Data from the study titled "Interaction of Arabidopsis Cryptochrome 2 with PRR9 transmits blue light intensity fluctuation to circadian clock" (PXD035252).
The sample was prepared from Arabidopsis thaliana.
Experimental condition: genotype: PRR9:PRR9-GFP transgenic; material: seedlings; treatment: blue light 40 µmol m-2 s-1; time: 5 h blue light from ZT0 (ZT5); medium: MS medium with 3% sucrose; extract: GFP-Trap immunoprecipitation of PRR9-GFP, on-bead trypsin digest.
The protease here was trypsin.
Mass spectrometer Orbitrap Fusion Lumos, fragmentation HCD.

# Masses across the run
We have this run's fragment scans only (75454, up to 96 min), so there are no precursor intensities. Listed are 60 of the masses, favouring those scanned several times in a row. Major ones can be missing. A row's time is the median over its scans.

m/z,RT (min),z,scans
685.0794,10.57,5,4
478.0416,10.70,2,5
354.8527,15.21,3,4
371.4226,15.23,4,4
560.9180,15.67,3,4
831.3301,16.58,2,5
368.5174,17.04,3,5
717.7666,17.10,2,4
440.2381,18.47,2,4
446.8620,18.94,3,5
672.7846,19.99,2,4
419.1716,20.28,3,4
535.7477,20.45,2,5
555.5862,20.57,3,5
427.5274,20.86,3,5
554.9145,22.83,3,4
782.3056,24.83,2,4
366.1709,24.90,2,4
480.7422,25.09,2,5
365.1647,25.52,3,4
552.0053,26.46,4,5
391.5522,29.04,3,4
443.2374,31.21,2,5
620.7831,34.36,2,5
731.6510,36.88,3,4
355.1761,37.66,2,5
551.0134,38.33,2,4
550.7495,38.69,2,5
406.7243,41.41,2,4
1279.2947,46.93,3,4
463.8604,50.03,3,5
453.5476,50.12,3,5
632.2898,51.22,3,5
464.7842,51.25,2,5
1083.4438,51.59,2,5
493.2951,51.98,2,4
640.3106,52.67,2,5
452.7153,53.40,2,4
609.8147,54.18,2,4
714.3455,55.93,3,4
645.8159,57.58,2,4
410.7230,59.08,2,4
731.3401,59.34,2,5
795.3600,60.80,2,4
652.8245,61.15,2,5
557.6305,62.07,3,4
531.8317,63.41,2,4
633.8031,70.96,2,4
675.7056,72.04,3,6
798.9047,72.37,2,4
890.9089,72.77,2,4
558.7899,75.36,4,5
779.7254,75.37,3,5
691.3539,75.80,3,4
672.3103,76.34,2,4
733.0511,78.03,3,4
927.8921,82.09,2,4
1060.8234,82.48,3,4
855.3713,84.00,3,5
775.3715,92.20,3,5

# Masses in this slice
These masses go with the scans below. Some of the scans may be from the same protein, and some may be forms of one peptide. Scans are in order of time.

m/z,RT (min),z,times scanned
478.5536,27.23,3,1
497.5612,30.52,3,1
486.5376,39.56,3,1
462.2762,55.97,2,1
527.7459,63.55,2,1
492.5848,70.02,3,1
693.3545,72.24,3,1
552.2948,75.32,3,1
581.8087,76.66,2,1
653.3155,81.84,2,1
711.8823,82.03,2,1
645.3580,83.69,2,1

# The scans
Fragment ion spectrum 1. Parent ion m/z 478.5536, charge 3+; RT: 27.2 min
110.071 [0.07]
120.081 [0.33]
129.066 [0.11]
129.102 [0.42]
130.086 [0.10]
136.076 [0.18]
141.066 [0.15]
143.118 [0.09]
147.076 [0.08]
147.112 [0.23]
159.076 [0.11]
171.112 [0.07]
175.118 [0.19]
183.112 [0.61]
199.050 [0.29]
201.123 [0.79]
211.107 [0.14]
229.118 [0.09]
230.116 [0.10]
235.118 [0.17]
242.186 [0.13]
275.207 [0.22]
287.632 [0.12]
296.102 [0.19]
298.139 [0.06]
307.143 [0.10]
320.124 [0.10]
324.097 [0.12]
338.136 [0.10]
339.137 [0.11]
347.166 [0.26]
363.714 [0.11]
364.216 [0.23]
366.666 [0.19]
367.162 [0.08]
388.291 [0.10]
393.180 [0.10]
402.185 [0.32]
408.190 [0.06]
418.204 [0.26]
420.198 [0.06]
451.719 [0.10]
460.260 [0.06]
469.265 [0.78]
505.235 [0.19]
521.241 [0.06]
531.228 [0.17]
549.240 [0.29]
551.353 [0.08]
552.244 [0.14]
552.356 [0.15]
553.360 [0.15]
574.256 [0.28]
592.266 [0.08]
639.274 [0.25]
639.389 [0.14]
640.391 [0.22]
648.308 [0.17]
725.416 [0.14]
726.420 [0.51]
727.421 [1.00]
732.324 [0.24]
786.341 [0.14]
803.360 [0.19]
Labelled peaks: immonium H 110.071, immonium F 120.081, y1-H2O 129.102, y1-NH3 130.086, y1 147.112, b2 235.118, y2 307.143, b4-H2O 402.185, y3 408.190, b4 420.198, a5 521.241, b5-H2O 531.228, b5 549.240, y5 552.244, y6 639.274, b6 648.308, y7 786.341
First choice: HPGQEVFSGSTC(cam)K [confident]
Source protein: ATPase 2, plasma membrane-type (AHA2, P19456) (or a close relative)

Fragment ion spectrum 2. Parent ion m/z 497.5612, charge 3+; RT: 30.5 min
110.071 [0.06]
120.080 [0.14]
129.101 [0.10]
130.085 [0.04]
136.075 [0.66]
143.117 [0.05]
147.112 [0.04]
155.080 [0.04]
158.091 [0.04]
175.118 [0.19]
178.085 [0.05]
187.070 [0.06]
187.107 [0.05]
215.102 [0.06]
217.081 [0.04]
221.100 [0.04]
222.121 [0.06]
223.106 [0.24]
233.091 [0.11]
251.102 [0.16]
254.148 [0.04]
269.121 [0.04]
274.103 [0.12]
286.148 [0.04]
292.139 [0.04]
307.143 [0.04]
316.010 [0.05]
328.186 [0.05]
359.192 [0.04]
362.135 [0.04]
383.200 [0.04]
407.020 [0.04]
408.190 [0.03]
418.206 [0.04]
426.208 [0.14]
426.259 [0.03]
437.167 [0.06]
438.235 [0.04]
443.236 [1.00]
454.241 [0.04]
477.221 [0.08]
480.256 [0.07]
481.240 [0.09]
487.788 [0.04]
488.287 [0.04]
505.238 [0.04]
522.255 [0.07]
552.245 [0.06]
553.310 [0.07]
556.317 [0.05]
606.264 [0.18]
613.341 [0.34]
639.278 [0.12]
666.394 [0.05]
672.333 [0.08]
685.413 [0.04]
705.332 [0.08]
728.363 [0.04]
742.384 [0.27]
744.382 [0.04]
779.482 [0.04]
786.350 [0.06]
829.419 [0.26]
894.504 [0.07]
Against scan 1, the neutral mass is about 57.02 Da heavier. Recurring here: that scan's y1, y2, y3, y5, y6 and y7. Shifted by that mass: scan 1's b2 to 292.139, b4 to 477.221, b5 to 606.264, b6 to 705.332.
Labelled peaks: immonium H 110.071, immonium F 120.080, y1-H2O 129.101, y1-NH3 130.085, y1 147.112, b2 292.139, y2 307.143, y3 408.190, b4 477.221, y5 552.245, b5 606.264, y6 639.278, b6 705.332, y7 786.350
First choice: (cam)-HPGQEVFSGSTC(cam)K [tentative] or H(cam)PGQEVFSGSTC(cam)K [doubtful]
The fragments leave the site open.
Source protein: ATPase 2, plasma membrane-type (AHA2, P19456) (or a close relative), if the peptide is right

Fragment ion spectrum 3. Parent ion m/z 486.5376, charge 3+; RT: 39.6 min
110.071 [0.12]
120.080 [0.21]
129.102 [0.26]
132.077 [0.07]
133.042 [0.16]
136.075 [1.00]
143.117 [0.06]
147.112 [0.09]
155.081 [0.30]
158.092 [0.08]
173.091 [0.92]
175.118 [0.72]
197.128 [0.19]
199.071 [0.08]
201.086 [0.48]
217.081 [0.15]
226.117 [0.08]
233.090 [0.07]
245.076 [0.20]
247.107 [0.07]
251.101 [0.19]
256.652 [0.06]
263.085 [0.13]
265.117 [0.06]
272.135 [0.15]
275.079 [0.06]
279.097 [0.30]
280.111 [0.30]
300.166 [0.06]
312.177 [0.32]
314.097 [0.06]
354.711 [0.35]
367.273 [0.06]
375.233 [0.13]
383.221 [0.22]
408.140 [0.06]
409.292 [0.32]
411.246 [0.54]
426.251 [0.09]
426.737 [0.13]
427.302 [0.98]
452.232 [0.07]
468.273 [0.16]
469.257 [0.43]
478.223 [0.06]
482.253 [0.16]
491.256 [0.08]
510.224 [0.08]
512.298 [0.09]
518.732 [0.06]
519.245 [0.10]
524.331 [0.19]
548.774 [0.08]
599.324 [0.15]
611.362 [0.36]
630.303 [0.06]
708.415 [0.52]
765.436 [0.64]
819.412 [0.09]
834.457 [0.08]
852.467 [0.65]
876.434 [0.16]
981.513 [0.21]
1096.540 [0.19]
Labelled peaks: immonium H 110.071, immonium F 120.080, a1 133.042, immonium Y 136.075, y1-NH3 158.092, y1 175.118, y4²⁺ 256.652, int(C(cam)GG) 275.079, a2 280.111, y5²⁺ 300.166, y3 375.233, y9-NH3²⁺ 510.224, y4 512.298, y9²⁺ 518.732, y5 599.324, y7 819.412, y8 876.434
First choice: C(cam)FNC(cam)GGYSHSLR [confident]
Source protein: Proline-rich spliceosome-associated (PSP) family protein / zinc knuckle (CCHC-type) family protein (MBB18.15, Q93YW4)
Likely interfering peptide: AEYDESGPSIVHR/3 at m/z 487.23, with b2 201.086, y2 312.177, y3 411.246, y4 524.331, y5 611.362, y6 708.415, y7 765.436, y8 852.467, y9 981.513, y10 1096.540

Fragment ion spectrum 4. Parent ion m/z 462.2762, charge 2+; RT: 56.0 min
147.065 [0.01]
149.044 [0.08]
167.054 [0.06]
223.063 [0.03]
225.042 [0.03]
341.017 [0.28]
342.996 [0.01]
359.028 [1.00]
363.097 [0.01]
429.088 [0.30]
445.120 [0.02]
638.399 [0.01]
Labelled peaks: y6 638.399
First choice: VWAIGHIK [tentative]
Source protein: Coatomer subunit beta'-1 (At1g79990, Q9CAA0), if the peptide is right

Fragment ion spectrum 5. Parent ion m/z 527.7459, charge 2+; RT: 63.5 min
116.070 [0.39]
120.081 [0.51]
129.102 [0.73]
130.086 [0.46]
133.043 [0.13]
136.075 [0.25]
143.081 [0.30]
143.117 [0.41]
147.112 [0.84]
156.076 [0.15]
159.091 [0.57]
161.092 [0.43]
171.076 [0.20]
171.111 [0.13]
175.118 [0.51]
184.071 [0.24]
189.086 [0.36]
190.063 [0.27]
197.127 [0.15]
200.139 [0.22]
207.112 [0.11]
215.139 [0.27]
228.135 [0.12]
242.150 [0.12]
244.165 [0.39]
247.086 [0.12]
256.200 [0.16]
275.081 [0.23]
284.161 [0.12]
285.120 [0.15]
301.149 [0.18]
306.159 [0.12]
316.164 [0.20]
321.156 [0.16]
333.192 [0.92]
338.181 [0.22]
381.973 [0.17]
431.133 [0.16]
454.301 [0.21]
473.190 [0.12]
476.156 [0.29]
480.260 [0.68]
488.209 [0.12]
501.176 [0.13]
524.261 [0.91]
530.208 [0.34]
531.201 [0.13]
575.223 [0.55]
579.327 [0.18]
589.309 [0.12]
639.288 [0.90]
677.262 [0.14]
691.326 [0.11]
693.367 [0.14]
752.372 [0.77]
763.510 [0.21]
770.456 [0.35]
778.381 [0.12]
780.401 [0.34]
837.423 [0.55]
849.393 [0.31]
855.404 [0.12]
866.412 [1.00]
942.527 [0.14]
Labelled peaks: immonium F 120.081, y1-H2O 129.102, y1-NH3 130.086, immonium C(cam) 133.043, y1 147.112, immonium W 159.091, a1 190.063, a2 247.086, b2 275.081, int(SNV) 301.149, y2-NH3 316.164, y2 333.192, b4 476.156, y3 480.260, b5 575.223, y4 579.327, y5 693.367, y6 780.401, y7 837.423
First choice: (cam)-C(cam)GSNVFWK [fairly confident]
Source protein: Photosystem I reaction center subunit N, chloroplastic (PSAN, P49107)

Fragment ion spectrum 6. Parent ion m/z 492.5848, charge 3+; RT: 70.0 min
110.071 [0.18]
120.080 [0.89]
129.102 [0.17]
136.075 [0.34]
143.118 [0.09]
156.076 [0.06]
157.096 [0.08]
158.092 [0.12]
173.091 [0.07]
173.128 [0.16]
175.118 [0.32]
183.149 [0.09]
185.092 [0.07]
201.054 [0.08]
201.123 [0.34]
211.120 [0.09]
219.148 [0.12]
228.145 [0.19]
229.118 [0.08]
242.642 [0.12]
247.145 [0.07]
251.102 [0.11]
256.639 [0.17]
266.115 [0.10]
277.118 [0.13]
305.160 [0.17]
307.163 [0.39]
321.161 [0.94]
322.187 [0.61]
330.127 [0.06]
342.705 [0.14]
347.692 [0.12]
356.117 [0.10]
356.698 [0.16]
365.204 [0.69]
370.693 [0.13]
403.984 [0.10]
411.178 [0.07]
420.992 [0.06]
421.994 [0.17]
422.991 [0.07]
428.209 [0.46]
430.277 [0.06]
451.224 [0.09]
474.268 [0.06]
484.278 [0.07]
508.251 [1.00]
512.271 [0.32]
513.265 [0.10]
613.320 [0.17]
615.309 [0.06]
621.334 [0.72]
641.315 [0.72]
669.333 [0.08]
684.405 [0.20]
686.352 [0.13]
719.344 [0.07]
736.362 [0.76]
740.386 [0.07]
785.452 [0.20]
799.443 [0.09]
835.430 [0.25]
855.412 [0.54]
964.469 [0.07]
Labelled peaks: immonium H 110.071, immonium F 120.080, y1-NH3 158.092, y1 175.118, int(EV-CO) 201.123, b2-NH3 211.120, b2 228.145, int(EV) 229.118, b4²⁺ 256.639, int(FE) 277.118, y2-NH3 305.160, b5²⁺ 321.161, y2 322.187, b3 365.204, b6²⁺ 370.693, b7²⁺ 428.209, a4 484.278, y4 508.251, b4 512.271, b9²⁺ 513.265, a5 613.320, y5 621.334, b5 641.315, y6 736.362, b6 740.386, y7 835.430, b7 855.412, y8 964.469
First choice: ARHFEVDLGEFR [confident]
Source protein: Delta(24)-sterol reductase (DIM, Q39085)

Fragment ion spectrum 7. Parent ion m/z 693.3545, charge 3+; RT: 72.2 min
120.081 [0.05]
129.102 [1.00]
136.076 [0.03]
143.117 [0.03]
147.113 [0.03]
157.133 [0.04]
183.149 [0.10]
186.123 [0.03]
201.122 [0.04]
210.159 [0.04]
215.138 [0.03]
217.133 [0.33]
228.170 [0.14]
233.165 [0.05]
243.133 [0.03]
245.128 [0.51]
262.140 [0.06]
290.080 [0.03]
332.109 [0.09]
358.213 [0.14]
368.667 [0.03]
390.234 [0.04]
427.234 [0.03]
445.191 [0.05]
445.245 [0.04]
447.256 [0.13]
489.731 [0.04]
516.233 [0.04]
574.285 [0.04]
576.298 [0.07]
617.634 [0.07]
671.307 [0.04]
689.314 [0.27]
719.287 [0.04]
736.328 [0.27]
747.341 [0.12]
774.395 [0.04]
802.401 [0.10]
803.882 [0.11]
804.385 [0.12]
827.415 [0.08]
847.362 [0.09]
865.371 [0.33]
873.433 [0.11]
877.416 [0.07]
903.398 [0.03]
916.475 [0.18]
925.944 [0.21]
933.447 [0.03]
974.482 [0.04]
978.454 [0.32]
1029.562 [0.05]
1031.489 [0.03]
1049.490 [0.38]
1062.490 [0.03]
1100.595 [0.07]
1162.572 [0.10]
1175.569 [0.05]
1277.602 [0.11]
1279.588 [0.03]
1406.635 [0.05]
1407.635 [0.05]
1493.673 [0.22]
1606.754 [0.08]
Labelled peaks: immonium F 120.081, y1-H2O 129.102, y1 147.113, int(GK) 186.123, int(IS) 201.122, b2-H2O 210.159, int(LE-CO) 215.138, int(PF-CO) 217.133, b2 228.170, int(LE) 243.133, int(PF) 245.128, y2 262.140, int(EC(cam)) 290.080, int(SED) 332.109, int(PFI) 358.213, y6²⁺ 368.667, y3 390.234, int(ISED) 445.191, int(PFIS) 445.245, y4 447.256, y8²⁺ 489.731, int(PFISE) 574.285, y5 576.298, y16³⁺ 617.634, int(PFISED) 689.314, y6 736.328, y13²⁺ 747.341, y14²⁺ 803.882, y14²⁺ iso1 804.385, y7-H2O 847.362, y7 865.371, y15²⁺ 877.416, b8 916.475, y16²⁺ 925.944, y8 978.454, b9 1029.562, y9-H2O 1031.489, y9 1049.490, b10 1100.595, y10 1162.572, y11 1277.602, y12 1406.635, y12 iso1 1407.635, y13 1493.673, y14 1606.754
First choice: KVPFISEDIALEC(cam)EGKDK [confident]
Source protein: Photosystem I reaction center subunit N, chloroplastic (PSAN, P49107)

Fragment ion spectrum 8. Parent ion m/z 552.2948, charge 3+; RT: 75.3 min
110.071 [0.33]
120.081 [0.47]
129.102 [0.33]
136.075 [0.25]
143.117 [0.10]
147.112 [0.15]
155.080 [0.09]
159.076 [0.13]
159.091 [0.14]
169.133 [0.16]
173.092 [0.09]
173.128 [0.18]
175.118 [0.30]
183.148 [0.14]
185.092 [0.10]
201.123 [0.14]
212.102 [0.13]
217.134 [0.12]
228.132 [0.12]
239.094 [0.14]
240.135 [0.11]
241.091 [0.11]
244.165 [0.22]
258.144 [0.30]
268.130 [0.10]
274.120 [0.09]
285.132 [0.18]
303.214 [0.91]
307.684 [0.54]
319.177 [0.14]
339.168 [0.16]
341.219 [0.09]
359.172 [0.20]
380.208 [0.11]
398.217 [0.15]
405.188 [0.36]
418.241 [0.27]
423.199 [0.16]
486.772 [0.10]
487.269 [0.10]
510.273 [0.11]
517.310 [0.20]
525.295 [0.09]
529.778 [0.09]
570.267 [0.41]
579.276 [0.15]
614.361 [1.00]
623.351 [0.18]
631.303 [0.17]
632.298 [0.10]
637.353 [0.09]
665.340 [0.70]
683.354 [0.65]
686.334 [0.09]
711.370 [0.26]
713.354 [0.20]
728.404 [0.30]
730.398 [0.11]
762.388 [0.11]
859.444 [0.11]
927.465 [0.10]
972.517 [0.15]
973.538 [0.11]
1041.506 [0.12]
Labelled peaks: immonium H 110.071, immonium F 120.081, a1 159.076, y1 175.118, b3²⁺ 212.102, a2 258.144, b2-H2O 268.130, int(HF) 285.132, y2 303.214, y5²⁺ 307.684, int(PFN) 359.172, int(HFL) 398.217, b3-H2O 405.188, y3 418.241, b3 423.199, y8²⁺ 486.772, y4 517.310, b4 570.267, y5 614.361, b5-H2O 665.340, b5 683.354, y6-NH3 711.370, y6 728.404, b6-H2O 762.388, b7 927.465, y8 972.517, b8 1041.506
First choice: (cam)-EVHFLPFNPVDKR [tentative] or EVH(cam)FLPFNPVDKR [doubtful] or E(cam)VHFLPFNPVDKR [doubtful]
The fragments leave the site open.
Source protein: ATPase 2, plasma membrane-type (AHA2, P19456) (or a close relative), if the peptide is right

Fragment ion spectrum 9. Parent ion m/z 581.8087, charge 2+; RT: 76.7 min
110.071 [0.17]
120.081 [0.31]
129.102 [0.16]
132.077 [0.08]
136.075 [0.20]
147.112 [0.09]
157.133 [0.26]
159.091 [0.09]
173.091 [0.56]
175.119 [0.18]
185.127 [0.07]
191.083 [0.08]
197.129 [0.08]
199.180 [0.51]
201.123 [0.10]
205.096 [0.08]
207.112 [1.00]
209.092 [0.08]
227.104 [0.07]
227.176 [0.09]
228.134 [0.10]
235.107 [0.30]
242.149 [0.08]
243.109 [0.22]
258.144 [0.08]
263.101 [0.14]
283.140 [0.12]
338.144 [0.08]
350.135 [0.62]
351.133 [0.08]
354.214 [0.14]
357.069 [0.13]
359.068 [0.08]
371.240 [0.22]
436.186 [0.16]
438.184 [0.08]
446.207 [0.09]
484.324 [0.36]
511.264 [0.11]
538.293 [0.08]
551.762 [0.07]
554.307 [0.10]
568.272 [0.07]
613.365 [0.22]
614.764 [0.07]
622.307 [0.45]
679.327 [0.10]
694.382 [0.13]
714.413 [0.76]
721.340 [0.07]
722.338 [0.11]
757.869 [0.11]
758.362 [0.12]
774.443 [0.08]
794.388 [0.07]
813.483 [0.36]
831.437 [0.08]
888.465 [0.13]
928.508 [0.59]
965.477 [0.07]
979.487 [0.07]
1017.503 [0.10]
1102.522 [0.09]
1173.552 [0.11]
Labelled peaks: immonium F 120.081, y1 175.119, int(PV) 197.129, int(VT) 201.123, a2 207.112, b2 235.107, int(FD) 263.101, b3 350.135, y3-NH3 354.214, y3 371.240, y4 484.324, y9²⁺ 538.293, y5 613.365, y6 714.413, y7 813.483, y8 928.508
First choice: SFDVTELPVR [confident]
Source protein: Coatomer subunit beta'-1 (At1g79990, Q9CAA0)

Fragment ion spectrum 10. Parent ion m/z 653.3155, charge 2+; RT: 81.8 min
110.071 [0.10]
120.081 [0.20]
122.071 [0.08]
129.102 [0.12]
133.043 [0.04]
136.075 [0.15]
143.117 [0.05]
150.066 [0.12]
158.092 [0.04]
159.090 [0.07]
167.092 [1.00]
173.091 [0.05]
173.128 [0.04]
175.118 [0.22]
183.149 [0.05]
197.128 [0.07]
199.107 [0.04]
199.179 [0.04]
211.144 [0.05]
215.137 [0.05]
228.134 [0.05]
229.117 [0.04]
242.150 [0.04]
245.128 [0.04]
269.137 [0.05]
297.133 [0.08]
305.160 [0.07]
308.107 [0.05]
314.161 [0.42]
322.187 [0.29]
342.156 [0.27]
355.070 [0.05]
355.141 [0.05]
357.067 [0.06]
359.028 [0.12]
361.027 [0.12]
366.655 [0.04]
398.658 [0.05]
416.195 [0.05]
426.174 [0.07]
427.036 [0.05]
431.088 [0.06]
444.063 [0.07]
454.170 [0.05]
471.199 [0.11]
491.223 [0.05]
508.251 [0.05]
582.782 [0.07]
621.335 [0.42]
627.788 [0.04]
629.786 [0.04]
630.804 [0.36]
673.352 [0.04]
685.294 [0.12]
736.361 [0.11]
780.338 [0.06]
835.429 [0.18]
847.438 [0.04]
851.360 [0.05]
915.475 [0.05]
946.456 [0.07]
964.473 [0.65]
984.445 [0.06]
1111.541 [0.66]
Relative to scan 6, the neutral mass is about 170.12 Da lighter. Shared peaks include that scan's y1, y2, y4, y5, y6, y7 and y8. Shifted by that mass: scan 6's b4 to 342.156 (b2 here), b5 to 471.199 (b3 here), b7 to 685.294 (b5 here).
Labelled peaks: immonium H 110.071, immonium F 120.081, y1-NH3 158.092, a1 167.092, y1 175.118, int(EV) 229.117, y2-NH3 305.160, a2 314.161, y2 322.187, b2 342.156, b3 471.199, y4-NH3 491.223, y4 508.251, y5 621.335, b5 685.294, y6 736.361, y7 835.429, y8-H2O 946.456, y8 964.473, b8 984.445, y9 1111.541
First choice: (cam)-HFEVDLGEFR [tentative] or H(cam)FEVDLGEFR [tentative]
The fragments leave the site open.
Source protein: Delta(24)-sterol reductase (DIM, Q39085)

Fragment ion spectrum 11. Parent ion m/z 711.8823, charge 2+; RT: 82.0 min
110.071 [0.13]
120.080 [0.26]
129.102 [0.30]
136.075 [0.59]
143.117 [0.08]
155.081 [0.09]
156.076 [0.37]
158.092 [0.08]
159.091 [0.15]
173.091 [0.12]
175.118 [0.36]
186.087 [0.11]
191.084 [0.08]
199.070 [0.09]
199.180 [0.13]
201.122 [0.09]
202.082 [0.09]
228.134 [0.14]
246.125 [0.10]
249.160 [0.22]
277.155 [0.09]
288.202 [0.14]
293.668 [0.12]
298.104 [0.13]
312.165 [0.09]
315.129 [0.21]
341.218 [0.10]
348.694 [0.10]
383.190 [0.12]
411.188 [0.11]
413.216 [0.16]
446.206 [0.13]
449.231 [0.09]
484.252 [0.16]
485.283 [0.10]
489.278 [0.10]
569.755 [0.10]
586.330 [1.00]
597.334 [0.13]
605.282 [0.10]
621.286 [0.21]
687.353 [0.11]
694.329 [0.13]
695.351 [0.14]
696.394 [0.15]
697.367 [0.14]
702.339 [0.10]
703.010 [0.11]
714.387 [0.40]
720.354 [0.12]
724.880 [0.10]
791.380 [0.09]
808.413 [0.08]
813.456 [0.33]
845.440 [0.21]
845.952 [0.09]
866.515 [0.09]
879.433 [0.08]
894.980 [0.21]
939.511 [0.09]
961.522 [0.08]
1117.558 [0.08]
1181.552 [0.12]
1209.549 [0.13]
Labelled peaks: immonium H 110.071, y1 156.076, a2 158.092, b2 186.087, b3-NH3 298.104, y3 312.165, b3 315.129, b4-NH3 411.188, y4 413.216, y5 484.252, y10-H2O²⁺ 489.278, y6 597.334, y7 696.394, b8-H2O 808.413, y9 866.515, b9 939.511
First choice: QGEIEAVVIATGVH [fairly confident] or QGELEAVVIATGVH [doubtful]
I/L variants: identical fragment masses.
Source protein: ATPase 2, plasma membrane-type (AHA2, P19456) (or a close relative)

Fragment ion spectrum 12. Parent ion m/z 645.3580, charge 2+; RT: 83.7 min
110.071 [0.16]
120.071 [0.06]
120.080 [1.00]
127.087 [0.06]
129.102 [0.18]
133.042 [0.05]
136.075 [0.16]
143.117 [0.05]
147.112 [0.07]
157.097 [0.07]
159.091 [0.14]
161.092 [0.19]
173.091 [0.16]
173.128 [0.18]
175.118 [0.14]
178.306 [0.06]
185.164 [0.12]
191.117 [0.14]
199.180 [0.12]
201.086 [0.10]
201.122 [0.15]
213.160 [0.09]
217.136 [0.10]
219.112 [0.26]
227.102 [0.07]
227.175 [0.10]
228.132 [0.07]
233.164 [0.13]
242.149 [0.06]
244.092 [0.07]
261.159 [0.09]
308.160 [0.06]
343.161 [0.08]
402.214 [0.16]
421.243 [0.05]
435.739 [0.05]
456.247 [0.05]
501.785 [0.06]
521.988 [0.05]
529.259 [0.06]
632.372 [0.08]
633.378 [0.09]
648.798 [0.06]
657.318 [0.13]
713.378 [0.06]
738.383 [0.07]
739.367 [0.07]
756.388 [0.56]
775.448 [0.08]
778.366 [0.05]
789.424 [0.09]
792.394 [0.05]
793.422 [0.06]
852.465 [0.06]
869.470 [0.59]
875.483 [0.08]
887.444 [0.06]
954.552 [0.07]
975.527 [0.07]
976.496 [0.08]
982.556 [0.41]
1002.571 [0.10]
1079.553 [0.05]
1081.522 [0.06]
Labelled peaks: immonium F 120.080, a2 129.102, b2 157.097, y2 161.092, int(VL-CO) 185.164, int(FA-CO) 191.117, int(LL-CO) 199.180, int(VL) 213.160, int(FA) 219.112, int(LL) 227.175, int(QV) 228.132, int(LF-CO) 233.164, int(DQ) 244.092, int(LF) 261.159, y3 308.160, int(DQV) 343.161, y4 421.243, int(DQVL) 456.247, b5 529.259, b6 657.318, b7-H2O 738.383, b7-NH3 739.367, b7 756.388, b8 869.470, b9 982.556
First choice: GVEKDQVLLFAA [confident]
Source protein: ATPase 2, plasma membrane-type (AHA2, P19456) (or a close relative)

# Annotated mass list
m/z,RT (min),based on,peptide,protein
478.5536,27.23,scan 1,HPGQEVFSGSTC(cam)K,AHA2 (or a close relative)
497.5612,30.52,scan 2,(cam)-HPGQEVFSGSTC(cam)K (uncertain),"AHA2 (or a close relative), if the peptide is right"
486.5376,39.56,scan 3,C(cam)FNC(cam)GGYSHSLR,MBB18.15
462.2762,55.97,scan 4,VWAIGHIK (uncertain),"At1g79990, if the peptide is right"
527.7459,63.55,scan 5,(cam)-C(cam)GSNVFWK,PSAN
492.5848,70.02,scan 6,ARHFEVDLGEFR,DIM
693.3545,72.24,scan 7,KVPFISEDIALEC(cam)EGKDK,PSAN
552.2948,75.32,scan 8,(cam)-EVHFLPFNPVDKR (uncertain),"AHA2 (or a close relative), if the peptide is right"
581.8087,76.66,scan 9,SFDVTELPVR,At1g79990
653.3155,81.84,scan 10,(cam)-HFEVDLGEFR (site uncertain),DIM
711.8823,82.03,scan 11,QGEIEAVVIATGVH,AHA2 (or a close relative)
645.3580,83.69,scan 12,GVEKDQVLLFAA,AHA2 (or a close relative)

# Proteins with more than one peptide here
- Scans 1, 11 and 12: 3 peptides of ATPase 2, plasma membrane-type (AHA2, P19456). These scans cover residues 191-217 and 352-363 of its 948 residues. Each could also come from a close relative. Scans 2 and 8 may belong here too.
- Scans 5 and 7: 2 peptides of Photosystem I reaction center subunit N, chloroplastic (PSAN, P49107). These scans cover residues 143-160 and 163-170 of its 171 residues.
- Scans 6 and 10: 2 peptides of Delta(24)-sterol reductase (DIM, Q39085). These scans cover residues 105-116 of its 561 residues.